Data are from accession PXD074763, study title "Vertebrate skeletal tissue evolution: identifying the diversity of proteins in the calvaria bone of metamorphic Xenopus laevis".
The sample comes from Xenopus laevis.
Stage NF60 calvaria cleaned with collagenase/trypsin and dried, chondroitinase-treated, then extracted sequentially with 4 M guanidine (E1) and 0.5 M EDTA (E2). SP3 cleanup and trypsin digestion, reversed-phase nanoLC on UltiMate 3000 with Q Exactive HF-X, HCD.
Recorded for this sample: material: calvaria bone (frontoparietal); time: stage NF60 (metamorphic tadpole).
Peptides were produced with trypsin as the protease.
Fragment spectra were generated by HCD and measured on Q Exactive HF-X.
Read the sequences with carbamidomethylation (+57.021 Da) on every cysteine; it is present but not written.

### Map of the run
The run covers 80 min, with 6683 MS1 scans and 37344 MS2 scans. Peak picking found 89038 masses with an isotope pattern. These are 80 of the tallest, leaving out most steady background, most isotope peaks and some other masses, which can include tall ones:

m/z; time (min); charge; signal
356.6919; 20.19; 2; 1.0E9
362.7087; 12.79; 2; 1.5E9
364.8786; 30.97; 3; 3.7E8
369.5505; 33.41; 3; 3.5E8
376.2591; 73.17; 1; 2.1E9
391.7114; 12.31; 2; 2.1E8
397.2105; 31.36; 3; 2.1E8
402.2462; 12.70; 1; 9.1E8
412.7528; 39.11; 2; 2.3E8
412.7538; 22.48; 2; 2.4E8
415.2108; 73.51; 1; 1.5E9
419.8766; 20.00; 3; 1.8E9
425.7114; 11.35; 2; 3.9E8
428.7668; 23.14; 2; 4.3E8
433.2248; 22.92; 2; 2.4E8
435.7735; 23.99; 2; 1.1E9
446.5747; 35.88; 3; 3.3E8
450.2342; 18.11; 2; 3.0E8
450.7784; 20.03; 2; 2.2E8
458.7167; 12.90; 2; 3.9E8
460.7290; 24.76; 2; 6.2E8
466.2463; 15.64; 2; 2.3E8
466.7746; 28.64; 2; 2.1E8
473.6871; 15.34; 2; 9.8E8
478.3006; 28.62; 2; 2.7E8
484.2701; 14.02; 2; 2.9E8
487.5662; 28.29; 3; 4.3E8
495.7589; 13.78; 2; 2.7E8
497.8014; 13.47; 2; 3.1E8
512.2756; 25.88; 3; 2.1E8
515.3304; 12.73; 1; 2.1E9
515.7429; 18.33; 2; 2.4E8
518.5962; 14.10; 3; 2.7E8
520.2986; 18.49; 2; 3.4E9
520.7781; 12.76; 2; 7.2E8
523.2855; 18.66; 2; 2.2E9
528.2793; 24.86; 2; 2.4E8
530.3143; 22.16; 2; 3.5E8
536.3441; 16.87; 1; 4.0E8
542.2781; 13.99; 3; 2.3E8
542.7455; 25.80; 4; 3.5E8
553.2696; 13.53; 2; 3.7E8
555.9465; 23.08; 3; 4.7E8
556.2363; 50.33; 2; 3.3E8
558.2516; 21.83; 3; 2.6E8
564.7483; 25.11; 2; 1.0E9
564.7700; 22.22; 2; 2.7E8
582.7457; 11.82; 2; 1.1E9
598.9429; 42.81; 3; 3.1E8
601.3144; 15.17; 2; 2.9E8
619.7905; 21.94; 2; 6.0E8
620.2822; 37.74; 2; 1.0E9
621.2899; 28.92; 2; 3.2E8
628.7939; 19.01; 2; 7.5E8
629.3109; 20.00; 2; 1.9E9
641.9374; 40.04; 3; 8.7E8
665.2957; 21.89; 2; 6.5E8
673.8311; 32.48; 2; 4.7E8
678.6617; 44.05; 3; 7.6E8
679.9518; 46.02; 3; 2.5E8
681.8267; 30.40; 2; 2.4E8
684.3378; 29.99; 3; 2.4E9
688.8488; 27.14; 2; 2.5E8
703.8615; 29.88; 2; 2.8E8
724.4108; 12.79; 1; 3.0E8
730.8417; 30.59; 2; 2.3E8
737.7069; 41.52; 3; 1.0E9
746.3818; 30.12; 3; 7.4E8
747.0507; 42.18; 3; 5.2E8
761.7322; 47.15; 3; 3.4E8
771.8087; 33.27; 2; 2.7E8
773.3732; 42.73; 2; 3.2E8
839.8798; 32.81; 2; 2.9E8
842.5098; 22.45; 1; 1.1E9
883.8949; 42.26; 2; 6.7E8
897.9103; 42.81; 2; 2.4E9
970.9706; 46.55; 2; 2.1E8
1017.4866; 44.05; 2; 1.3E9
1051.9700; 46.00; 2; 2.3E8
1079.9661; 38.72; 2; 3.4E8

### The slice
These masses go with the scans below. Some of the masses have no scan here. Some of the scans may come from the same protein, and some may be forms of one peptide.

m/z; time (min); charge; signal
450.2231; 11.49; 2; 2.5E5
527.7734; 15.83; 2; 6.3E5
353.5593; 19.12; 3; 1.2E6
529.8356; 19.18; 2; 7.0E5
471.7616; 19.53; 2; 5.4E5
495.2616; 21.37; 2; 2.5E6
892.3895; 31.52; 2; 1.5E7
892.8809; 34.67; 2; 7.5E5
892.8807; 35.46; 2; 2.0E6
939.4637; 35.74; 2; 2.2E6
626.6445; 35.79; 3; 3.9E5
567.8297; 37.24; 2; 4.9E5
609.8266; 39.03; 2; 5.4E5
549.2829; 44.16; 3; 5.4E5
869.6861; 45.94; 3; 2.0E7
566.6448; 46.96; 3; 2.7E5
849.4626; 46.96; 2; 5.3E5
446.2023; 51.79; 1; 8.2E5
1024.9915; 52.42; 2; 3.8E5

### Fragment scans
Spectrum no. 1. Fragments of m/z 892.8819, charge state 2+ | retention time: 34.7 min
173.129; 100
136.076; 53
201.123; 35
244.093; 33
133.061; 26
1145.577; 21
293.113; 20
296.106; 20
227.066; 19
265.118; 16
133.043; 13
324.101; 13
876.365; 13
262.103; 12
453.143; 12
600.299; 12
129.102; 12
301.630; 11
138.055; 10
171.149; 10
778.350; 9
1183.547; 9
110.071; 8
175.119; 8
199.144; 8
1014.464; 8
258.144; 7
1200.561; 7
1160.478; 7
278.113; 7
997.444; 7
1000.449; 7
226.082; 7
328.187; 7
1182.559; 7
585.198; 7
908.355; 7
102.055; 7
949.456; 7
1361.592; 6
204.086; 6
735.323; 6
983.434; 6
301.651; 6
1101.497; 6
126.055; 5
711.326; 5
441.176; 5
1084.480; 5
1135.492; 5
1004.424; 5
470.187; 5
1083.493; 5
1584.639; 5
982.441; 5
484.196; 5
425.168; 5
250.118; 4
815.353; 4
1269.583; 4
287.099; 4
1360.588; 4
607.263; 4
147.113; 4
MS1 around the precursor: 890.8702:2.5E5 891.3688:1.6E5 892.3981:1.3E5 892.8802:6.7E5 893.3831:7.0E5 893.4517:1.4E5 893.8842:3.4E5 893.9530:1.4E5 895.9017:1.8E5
Putative peptide: SLGNN(deam)YNLHSVCYEN
Chance of being right: 55%
Other contenders: SLGN(deam)NYNLHSVCYEN - 40%
Assignments for the first candidate:
ion	m/z
Imm-E	102.055
Imm-H	110.071
Imm-C(cam)	133.043
y1	133.061
Imm-Y	136.076
a2	173.129
b2	201.123
y2-H2O	244.093
int YN-CO	250.118
b3	258.144
y2	262.103
int YE-CO	265.118
int YN	278.113
int GNN(deam)	287.099
int YE	293.113
int CY-CO	296.106
int CY	324.101
y3	425.168
int CYE	453.143
b5-NH3	470.187
int HSVC	484.196
y4	585.198
y7	908.355
b9-NH3	997.444
y8-NH3	1004.424
b9	1014.464
b10-H2O	1083.493
b10	1101.497
y9	1135.492
b11-H2O	1182.559
b11-NH3	1183.547
b11	1200.561
b12	1360.588
b12 iso1	1361.592
y13	1584.639

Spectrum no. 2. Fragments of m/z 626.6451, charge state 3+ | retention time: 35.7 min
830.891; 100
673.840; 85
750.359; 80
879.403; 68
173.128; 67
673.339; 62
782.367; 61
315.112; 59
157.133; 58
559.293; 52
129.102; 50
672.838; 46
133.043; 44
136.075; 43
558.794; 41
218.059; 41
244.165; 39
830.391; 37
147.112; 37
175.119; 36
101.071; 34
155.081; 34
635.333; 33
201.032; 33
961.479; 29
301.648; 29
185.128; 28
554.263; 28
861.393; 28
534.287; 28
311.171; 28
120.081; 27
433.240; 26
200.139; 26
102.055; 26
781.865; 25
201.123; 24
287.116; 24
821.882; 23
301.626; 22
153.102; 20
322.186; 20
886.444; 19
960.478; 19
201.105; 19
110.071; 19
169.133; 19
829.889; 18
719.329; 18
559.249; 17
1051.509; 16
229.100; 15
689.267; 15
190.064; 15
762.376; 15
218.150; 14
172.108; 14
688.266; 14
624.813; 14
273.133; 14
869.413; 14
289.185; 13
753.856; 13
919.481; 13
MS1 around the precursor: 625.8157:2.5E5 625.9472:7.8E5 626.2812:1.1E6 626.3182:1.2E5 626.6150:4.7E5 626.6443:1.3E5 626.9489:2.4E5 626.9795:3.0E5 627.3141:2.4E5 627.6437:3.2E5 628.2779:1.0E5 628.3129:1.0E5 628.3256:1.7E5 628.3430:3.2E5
Putative peptide: ALGNYGPVNIEDTTGSAAK
Chance of being right: 99%
Other contenders: none
Assignments:
ion	m/z
Imm-E	102.055
y1-H2O	129.102
Imm-Y	136.075
y1	147.112
a2	157.133
b2	185.128
y2-H2O	200.139
y2-NH3	201.123
y2	218.150
y3	289.185
int PVN	311.171
y5	433.240
y6	534.287
b6-NH3	559.249
y7	635.333
y8	750.359
y9-H2O	861.393
b9-NH3	869.413
y9	879.403
b9	886.444

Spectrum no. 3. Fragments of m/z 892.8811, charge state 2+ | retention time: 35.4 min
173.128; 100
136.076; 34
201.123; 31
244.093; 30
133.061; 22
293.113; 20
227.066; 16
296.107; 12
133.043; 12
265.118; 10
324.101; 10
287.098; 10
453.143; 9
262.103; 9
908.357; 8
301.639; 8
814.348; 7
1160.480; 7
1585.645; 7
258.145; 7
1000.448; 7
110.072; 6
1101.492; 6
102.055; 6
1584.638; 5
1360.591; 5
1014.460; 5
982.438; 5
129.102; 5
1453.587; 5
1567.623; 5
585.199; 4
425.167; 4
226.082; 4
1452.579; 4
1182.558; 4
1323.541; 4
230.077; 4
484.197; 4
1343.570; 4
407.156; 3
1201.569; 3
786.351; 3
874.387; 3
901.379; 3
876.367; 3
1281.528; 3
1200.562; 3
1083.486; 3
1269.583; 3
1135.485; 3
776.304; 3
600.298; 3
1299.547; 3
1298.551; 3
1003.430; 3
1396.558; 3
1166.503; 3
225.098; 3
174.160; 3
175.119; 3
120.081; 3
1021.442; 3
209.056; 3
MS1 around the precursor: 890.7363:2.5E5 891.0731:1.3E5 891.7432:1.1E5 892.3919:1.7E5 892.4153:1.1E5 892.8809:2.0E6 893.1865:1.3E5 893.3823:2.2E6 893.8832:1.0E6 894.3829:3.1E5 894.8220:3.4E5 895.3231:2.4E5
Putative peptide: SLGNN(deam)YNLHSVCYEN
Chance of being right: 65%
Other contenders: SLGN(deam)NYNLHSVCYEN - 30%
Assignments for the first candidate:
ion	m/z
Imm-E	102.055
Imm-H	110.072
Imm-C(cam)	133.043
y1	133.061
Imm-Y	136.076
a2	173.128
b2	201.123
int HS	225.098
int NN(deam)	230.077
y2-H2O	244.093
b3	258.145
y2	262.103
int YE-CO	265.118
int GNN(deam)	287.098
int YE	293.113
int CY-CO	296.107
int CY	324.101
y3-H2O	407.156
y3	425.167
int CYE	453.143
int HSVC	484.197
y4	585.199
y7	908.357
y8-H2O	1003.430
b9	1014.460
y8	1021.442
b10-H2O	1083.486
b10	1101.492
y9	1135.485
b11-H2O	1182.558
b11	1200.562
b11 iso1	1201.569
y10-NH3	1281.528
y10	1298.551
y10 iso1	1299.547
b12-NH3	1343.570
b12	1360.591
y11-NH3	1396.558
y13-NH3	1567.623
y13	1584.638
y13 iso1	1585.645

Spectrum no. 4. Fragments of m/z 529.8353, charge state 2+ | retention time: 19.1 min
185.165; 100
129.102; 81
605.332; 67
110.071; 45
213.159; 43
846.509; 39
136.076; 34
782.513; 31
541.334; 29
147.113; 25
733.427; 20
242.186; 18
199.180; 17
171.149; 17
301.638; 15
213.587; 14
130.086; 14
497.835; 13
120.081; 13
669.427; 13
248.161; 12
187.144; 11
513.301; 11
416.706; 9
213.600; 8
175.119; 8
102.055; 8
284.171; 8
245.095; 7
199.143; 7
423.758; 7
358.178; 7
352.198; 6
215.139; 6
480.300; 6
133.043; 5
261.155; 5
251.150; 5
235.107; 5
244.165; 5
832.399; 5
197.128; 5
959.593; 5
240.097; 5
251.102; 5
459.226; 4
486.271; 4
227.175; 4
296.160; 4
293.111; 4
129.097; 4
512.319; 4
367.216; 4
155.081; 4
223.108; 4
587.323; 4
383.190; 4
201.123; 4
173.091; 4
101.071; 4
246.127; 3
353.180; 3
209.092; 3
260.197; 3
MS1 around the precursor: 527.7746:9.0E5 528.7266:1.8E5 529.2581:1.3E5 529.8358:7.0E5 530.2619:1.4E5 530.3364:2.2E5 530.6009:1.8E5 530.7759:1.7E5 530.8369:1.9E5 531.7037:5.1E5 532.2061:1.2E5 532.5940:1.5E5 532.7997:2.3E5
Putative peptide: VILKPM(ox)ITK
Chance of being right: 99%
Other contenders: none
Assignments:
ion	m/z
y1-H2O	129.102
y1-NH3	130.086
y1	147.113
a2	185.165
b2	213.159
y4-NH3^2	246.127
y2	248.161
int PM(ox)I	358.178
y6^2	367.216
y7^2	423.758
int PM(ox)IT	459.226
y8^2	480.300
int LKPM(ox)	486.271
precursor-CH4SO^2	497.835
y5-CH4SO	541.334
y5-H2O	587.323
y5	605.332
y6-CH4SO	669.427
y6	733.427
y7-CH4SO	782.513
y7	846.509
y8	959.593

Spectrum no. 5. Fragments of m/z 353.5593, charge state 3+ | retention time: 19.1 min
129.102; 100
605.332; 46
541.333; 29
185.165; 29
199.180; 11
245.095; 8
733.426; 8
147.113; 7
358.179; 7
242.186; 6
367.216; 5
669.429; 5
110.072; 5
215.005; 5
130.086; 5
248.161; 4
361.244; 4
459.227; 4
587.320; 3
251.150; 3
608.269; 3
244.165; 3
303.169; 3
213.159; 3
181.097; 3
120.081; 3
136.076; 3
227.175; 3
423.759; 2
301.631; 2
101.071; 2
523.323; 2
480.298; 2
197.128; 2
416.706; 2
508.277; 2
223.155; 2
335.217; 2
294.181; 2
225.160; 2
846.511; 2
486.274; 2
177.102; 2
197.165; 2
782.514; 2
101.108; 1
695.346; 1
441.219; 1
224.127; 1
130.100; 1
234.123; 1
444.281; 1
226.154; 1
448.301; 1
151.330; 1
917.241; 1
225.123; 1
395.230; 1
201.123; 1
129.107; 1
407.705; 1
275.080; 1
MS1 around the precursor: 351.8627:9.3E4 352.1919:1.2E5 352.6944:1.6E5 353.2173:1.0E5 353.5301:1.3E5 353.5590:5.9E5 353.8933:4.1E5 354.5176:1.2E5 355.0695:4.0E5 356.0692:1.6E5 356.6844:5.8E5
The same neutral mass as scan 4, in a different charge state and at about the same time. The peaks in common include scan 4's y1, y2, y5, y6, y6^2, y7, y7^2 and y8^2.
Putative peptide: VILKPM(ox)ITK
Chance of being right: 99%
Other contenders: none
Assignments:
ion	m/z
Imm-K	101.108
y1-H2O	129.102
y1-NH3	130.086
y1	147.113
a2	185.165
b2	213.159
y2	248.161
y5^2	303.169
y6-CH4SO^2	335.217
int PM(ox)I	358.179
y3	361.244
y6^2	367.216
y7^2	423.759
y4-CH4SO	444.281
y8-CH4SO^2	448.301
int PM(ox)IT	459.227
y8^2	480.298
int LKPM(ox)	486.274
y4	508.277
y5-CH4SO	541.333
y5-H2O	587.320
y5	605.332
y6-CH4SO	669.429
y6	733.426
y7-CH4SO	782.514
y7	846.511

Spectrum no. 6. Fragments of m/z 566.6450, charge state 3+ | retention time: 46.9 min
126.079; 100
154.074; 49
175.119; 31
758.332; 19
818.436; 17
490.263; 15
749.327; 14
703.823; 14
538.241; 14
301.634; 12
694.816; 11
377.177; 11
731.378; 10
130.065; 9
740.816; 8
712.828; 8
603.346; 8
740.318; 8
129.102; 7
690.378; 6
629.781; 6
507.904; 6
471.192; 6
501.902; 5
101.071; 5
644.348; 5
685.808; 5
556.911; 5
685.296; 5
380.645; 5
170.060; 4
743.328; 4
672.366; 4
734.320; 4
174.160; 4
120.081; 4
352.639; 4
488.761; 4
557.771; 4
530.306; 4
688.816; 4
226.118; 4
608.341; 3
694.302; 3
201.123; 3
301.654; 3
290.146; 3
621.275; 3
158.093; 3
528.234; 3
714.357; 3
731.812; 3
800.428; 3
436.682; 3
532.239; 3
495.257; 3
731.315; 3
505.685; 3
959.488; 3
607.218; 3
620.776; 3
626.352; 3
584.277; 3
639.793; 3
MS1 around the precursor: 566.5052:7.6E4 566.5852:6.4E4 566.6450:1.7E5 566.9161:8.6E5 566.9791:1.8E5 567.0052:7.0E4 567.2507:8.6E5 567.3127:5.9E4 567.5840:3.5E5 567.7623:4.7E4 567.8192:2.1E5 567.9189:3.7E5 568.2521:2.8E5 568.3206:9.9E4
Putative peptide: SPQLSLIDLSNNQIR
Chance of being right: 90%
Other contenders: none
Assignments:
ion	m/z
Imm-Q	101.071
y1-NH3	158.093
y1	175.119
b5-H2O	495.257
y4	530.306
b6-H2O	608.341
b6	626.352
y5	644.348
y6-NH3	714.357
y6	731.378
y8	959.488

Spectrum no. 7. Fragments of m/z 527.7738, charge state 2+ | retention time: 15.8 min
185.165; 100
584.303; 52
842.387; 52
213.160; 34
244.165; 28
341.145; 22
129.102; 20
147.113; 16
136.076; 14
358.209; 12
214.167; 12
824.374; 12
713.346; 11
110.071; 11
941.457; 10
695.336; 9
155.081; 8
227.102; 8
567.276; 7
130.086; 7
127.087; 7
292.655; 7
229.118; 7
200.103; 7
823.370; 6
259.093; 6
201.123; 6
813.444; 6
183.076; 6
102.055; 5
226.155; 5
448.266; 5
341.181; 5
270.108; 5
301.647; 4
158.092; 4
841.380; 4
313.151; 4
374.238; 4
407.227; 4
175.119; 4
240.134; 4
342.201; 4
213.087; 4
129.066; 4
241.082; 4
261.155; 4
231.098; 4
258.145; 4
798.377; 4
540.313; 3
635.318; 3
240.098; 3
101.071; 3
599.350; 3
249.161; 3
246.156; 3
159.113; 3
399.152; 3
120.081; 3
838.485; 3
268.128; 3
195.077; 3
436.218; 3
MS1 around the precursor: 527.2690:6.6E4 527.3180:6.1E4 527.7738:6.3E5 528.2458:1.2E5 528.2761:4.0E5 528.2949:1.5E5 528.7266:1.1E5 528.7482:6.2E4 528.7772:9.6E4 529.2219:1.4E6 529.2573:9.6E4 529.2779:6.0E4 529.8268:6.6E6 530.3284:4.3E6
Putative peptide: LVEEPENPK
Chance of being right: 99%
Other contenders: none
Assignments:
ion	m/z
Imm-E	102.055
y1-H2O	129.102
y1-NH3	130.086
y1	147.113
a2	185.165
int VE-CO	201.123
b2	213.160
y2-H2O	226.155
int EP	227.102
int VE	229.118
int EE-CO	231.098
int EE-H2O	241.082
y2	244.165
int EE	259.093
y5^2	292.655
int PEN	341.145
y3-NH3	341.181
b3	342.201
y3	358.209
y5-NH3	567.276
y5	584.303
y6-H2O	695.336
y6	713.346
y7-H2O	824.374
y7	842.387
y8	941.457

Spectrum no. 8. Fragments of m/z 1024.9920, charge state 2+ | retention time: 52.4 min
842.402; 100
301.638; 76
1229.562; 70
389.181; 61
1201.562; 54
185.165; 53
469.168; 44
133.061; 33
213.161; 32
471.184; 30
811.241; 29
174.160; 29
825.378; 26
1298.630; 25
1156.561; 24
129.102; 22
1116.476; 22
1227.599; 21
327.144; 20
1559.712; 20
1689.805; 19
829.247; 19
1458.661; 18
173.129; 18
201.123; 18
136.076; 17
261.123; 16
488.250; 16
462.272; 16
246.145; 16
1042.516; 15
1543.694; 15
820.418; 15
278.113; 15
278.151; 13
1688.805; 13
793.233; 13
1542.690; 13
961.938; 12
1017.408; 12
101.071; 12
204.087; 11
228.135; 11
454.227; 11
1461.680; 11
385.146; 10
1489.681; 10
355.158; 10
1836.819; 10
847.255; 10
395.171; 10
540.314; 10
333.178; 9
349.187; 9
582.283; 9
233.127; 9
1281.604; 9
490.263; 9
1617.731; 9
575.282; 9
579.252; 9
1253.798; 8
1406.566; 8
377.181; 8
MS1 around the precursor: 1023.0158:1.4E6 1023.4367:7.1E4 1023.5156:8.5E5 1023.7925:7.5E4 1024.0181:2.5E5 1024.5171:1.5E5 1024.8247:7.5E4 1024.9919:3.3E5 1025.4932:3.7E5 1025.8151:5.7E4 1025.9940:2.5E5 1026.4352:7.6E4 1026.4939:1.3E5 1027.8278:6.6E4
Putative peptide: none found

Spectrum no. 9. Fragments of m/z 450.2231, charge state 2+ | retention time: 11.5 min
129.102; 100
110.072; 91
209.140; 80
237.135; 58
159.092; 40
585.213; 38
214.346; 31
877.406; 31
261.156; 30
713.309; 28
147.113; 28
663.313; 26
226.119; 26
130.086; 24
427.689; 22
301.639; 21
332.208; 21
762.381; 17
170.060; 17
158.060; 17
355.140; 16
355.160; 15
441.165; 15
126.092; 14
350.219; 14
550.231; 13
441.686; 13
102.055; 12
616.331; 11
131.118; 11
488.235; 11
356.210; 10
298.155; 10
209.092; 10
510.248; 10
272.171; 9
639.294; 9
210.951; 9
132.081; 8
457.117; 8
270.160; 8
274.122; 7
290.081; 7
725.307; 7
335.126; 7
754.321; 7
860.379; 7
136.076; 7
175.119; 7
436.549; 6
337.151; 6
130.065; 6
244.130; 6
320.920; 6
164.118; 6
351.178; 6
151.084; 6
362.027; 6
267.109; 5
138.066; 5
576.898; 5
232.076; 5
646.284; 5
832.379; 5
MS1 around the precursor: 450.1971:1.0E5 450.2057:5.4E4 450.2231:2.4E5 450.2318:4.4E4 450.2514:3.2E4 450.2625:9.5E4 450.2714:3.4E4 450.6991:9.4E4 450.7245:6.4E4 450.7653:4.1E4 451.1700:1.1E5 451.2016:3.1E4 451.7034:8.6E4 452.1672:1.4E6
Putative peptide: HVLCENK
Chance of being right: 99%
Other contenders: none
Assignments:
ion	m/z
Imm-E	102.055
Imm-H	110.072
y1-H2O	129.102
y1-NH3	130.086
y1	147.113
a2	209.140
b2	237.135
y2-NH3	244.130
y2	261.156
b3-H2O	332.208
b3	350.219
b4	510.248
y4	550.231
b5	639.294
y5-NH3	646.284
y5	663.313
y6	762.381

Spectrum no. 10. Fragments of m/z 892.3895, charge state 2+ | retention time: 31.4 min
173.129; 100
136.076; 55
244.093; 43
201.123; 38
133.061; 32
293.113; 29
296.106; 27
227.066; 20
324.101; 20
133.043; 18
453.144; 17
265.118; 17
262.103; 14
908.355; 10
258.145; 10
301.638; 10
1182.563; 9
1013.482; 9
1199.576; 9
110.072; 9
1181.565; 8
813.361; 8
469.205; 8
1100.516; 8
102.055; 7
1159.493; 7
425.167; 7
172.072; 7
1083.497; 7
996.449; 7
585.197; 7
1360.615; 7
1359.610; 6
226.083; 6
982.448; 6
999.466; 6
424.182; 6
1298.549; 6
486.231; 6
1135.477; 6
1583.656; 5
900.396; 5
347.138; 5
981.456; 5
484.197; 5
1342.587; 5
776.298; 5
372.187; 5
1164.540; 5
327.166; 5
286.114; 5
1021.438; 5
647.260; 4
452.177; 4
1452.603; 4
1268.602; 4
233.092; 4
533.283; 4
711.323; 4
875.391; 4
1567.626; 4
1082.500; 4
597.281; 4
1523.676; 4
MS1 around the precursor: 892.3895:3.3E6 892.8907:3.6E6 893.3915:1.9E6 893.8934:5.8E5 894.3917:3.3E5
Putative peptide: SLGNNYNLHSVCYEN
Chance of being right: 99%
Other contenders: none
Assignments:
ion	m/z
Imm-E	102.055
Imm-H	110.072
Imm-C(cam)	133.043
y1	133.061
Imm-Y	136.076
int GN	172.072
a2	173.129
b2	201.123
y2-H2O	244.093
b3	258.145
y2	262.103
int YE-CO	265.118
int GNN	286.114
int YE	293.113
int CY-CO	296.106
int CY	324.101
int SVC	347.138
b4	372.187
y3	425.167
int CYE	453.144
b5-NH3	469.205
int HSVC	484.197
b5	486.231
y4	585.197
y7	908.355
b9-NH3	996.449
b9	1013.482
y8	1021.438
b10-H2O	1082.500
b10-NH3	1083.497
b10	1100.516
y9	1135.477
b11-H2O	1181.565
b11-NH3	1182.563
b11	1199.576
y10	1298.549
b12-NH3	1342.587
b12	1359.610
b12 iso1	1360.615
y13	1583.656

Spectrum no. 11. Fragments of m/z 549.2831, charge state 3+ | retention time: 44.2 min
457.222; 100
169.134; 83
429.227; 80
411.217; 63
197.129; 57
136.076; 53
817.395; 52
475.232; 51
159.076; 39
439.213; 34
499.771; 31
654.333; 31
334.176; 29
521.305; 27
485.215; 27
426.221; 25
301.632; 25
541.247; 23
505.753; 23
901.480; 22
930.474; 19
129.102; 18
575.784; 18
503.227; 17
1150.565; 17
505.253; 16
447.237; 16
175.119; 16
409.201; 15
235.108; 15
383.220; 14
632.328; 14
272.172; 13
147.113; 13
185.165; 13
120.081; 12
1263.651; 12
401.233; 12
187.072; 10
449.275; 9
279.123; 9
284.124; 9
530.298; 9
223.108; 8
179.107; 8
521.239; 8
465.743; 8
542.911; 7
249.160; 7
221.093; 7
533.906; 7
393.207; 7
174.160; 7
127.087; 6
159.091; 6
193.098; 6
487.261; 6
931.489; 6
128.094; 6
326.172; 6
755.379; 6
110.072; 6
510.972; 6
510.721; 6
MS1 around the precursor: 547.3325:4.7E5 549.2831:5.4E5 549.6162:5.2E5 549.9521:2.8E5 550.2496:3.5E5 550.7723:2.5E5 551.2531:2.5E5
Putative peptide: DAPVIGYLYLDHNR
Chance of being right: 99%
Other contenders: none
Assignments:
ion	m/z
Imm-H	110.072
Imm-Y	136.076
a2	159.076
y1	175.119
b2	187.072
b3	284.124
int IGY	334.176
y6^2	409.201
y3	426.221
y7^2	465.743
y12^3	487.261
int PVIGY	530.298
y4	541.247
y9^2	575.784
y10^2	632.328
y5	654.333
y6	817.395
y7	930.474
y9	1150.565
y10	1263.651

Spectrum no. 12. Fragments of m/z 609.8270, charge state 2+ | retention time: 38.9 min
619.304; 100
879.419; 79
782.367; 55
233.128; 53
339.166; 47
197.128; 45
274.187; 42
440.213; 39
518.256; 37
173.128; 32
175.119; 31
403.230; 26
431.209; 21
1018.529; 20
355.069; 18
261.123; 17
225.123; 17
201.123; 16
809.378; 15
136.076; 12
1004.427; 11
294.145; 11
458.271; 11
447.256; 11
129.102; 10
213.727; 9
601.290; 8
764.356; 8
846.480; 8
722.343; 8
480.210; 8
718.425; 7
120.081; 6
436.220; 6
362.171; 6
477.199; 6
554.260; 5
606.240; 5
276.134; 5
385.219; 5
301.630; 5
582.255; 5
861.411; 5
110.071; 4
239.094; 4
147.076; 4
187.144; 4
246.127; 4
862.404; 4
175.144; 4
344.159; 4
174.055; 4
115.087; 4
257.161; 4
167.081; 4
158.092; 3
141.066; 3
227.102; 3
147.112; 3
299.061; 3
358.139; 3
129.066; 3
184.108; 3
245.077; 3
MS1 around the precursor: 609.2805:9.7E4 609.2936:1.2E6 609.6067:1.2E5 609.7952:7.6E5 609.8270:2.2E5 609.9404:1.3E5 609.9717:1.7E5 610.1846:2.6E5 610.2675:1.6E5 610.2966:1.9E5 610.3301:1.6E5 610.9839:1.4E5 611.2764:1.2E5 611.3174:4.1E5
Putative peptide: SIGN(deam)GAFLPVSR
Chance of being right: 35%
Other contenders: none
Assignments:
ion	m/z
Imm-F	120.081
y1-NH3	158.092
a2	173.128
y1	175.119
b2	201.123
y4	458.271
y6	718.425
y8	846.480
y10	1018.529

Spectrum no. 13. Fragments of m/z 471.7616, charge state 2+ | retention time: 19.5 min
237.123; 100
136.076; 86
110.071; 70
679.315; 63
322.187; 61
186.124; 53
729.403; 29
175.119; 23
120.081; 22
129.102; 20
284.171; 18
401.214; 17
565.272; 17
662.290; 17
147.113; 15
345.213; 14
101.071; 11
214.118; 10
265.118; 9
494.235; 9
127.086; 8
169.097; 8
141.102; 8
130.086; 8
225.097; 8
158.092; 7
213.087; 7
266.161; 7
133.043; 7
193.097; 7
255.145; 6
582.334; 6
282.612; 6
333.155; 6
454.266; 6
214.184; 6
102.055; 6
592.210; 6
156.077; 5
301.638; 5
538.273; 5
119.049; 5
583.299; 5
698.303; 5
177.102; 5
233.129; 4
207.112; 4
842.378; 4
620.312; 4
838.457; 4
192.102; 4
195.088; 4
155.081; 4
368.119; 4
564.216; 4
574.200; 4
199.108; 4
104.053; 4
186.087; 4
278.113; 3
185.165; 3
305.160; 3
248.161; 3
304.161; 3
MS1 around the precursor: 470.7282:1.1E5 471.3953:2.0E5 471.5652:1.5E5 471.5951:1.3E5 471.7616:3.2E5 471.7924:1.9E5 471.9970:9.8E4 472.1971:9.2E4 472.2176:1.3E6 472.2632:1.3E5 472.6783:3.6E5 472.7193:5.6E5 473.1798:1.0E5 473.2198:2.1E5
Putative peptide: NVFNAIHK
Chance of being right: 50%
Other contenders: none
Assignments:
ion	m/z
Imm-H	110.071
Imm-F	120.081
y1-H2O	129.102
y1-NH3	130.086
y1	147.113
a2	186.124
b2	214.118
y2-H2O	266.161
y2	284.171
int AIH	322.187
int FNA	333.155
y5	582.334
y6	729.403
Probable second peptide in the scan: DDHSHYPDYHGPYACHPER (5+, m/z 471.39): y1 175.119, y2 304.161, b3 368.119, y3 401.214, y4 538.273, b5 592.210, y5 698.303

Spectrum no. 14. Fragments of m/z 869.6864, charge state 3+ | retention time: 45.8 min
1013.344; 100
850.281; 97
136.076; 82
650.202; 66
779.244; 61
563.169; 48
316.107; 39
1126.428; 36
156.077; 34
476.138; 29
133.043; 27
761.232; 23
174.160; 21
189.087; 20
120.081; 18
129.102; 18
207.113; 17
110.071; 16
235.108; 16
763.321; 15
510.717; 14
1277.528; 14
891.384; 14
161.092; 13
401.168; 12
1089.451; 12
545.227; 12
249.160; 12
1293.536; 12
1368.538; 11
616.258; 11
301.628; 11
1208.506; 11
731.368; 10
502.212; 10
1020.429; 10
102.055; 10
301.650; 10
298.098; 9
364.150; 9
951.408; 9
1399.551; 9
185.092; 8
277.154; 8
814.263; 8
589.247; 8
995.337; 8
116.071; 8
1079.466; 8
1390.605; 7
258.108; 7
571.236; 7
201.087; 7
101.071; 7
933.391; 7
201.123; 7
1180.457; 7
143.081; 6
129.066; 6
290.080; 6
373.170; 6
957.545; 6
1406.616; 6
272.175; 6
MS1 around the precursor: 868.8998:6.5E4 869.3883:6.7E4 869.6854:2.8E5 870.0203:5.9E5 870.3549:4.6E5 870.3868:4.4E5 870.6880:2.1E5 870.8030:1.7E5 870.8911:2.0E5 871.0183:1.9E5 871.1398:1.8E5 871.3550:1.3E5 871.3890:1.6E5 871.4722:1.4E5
Putative peptide: unknown

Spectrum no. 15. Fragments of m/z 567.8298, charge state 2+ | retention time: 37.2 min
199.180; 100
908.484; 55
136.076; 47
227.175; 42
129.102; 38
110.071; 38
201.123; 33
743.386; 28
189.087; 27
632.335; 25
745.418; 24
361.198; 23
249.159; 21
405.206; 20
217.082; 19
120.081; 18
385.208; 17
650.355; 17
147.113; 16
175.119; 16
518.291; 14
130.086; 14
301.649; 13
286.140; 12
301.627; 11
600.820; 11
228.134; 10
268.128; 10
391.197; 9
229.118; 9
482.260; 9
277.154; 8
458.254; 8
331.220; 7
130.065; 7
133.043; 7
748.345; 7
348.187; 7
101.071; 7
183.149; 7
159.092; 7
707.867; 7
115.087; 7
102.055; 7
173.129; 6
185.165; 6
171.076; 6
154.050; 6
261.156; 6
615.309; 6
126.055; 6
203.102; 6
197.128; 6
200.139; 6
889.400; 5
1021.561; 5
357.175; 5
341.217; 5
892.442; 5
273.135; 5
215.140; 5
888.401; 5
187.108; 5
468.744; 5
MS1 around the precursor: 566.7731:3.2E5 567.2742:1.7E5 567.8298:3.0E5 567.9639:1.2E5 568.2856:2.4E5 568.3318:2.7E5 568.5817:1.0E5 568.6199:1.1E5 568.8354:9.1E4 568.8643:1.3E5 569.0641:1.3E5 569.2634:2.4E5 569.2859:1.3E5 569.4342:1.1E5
Putative peptide: LIYLNLGSNK
Chance of being right: 99%
Other contenders: none
Assignments:
ion	m/z
y1-H2O	129.102
y1-NH3	130.086
Imm-Y	136.076
y1	147.113
a2	199.180
int LN-CO	200.139
b2	227.175
int LN	228.134
int IY-CO	249.159
y2	261.156
int IY	277.154
int LNL	341.217
y3	348.187
int YLN	391.197
y4	405.206
y5	518.291
y6-NH3	615.309
y6	632.335
y7	745.418
y8	908.484
y9	1021.561

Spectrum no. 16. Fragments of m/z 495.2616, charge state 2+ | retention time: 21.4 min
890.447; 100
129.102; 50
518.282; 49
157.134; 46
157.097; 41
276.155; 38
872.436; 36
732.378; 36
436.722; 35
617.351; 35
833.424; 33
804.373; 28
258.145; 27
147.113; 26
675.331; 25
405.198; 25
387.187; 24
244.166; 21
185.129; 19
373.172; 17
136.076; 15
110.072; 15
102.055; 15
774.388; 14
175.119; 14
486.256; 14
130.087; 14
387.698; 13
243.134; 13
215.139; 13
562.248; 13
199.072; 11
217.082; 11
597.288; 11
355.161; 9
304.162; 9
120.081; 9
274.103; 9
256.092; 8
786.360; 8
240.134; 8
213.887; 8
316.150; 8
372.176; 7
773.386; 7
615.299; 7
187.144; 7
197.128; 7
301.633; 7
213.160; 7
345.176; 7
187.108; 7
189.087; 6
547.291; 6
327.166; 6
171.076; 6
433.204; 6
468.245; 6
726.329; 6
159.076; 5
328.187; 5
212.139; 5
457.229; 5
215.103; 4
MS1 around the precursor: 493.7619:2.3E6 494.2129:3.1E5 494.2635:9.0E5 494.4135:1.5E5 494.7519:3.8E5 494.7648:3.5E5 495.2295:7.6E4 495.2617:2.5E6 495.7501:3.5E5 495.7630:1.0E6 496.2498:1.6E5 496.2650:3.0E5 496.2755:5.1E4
Putative peptide: VGTDVLEEK
Chance of being right: 99%
Other contenders: none
Assignments:
ion	m/z
Imm-E	102.055
a2	129.102
y1-NH3	130.087
y1	147.113
b2	157.097
int GT	159.076
int DV-CO	187.108
int TD-CO	189.087
int TD-H2O	199.072
int VL	213.160
int DV	215.103
int LE-CO	215.139
int TD	217.082
b3-H2O	240.134
int LE	243.134
int GTD-H2O	256.092
b3	258.145
int GTD	274.103
y2	276.155
int TDV	316.150
int DVL	328.187
a4	345.176
b4-H2O	355.161
int LEE	372.176
b4	373.172
y3-H2O	387.187
y3	405.198
y8-H2O^2	436.722
int DVLE	457.229
precursor-H2O^2	486.256
y4	518.282
y5	617.351
y6	732.378
y7	833.424
y8-H2O	872.436
y8	890.447

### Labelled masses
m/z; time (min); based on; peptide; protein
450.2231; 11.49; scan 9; HVLCENK; Chondroadherin-like protein (A0A974D7B3)
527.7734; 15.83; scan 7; LVEEPENPK; fgfbp2.L
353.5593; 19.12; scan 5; VILKPM(ox)ITK; Pentraxin family member (Q4KLA3)
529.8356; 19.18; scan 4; VILKPM(ox)ITK; Pentraxin family member (Q4KLA3)
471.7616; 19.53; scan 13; NVFNAIHK (uncertain); Chondroadherin-like protein (A0A974D7B3), if the peptide is right
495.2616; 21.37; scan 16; VGTDVLEEK; eef1b
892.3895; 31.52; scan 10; SLGNNYNLHSVCYEN; Pentraxin family member (Q4KLA3)
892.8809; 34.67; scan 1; SLGNN(deam)YNLHSVCYEN (site uncertain); Pentraxin family member (Q4KLA3)
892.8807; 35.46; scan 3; SLGNN(deam)YNLHSVCYEN (site uncertain); Pentraxin family member (Q4KLA3)
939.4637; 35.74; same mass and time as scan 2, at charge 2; ALGNYGPVNIEDTTGSAAK; eef1b
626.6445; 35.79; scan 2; ALGNYGPVNIEDTTGSAAK; eef1b
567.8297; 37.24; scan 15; LIYLNLGSNK; Chondroadherin-like protein (A0A974D7B3)
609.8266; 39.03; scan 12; SIGN(deam)GAFLPVSR (only a guess); Chondroadherin-like protein (A0A974D7B3), if the peptide is right
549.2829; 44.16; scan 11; DAPVIGYLYLDHNR; Chondroadherin-like protein (A0A974D7B3)
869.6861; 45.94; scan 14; unassigned; -
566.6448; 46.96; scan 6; SPQLSLIDLSNNQIR; Chondroadherin-like protein (A0A974D7B3)
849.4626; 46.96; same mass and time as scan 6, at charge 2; SPQLSLIDLSNNQIR; Chondroadherin-like protein (A0A974D7B3)
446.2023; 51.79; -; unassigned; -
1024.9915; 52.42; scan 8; unassigned; -

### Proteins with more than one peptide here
- Scans 1, 3, 4, 5 and 10: 2 peptides of Pentraxin family member (MGC107876.L, Q4KLA3). These scans cover residues 36-44 and 223-237 of its 237 residues.
- Scans 2 and 16: 2 peptides of Elongation factor 1-beta (eef1b, P30151). These scans cover residues 75-93 and 200-208 of its 227 residues.
- Scans 6, 9, 11 and 15: 4 peptides of Chondroadherin-like protein (XELAEV_18023562mg, A0A974D7B3). These scans cover residues 101-110, 265-279, 380-386 and 467-480 of its 719 residues. Scans 12 and 13 may belong here too.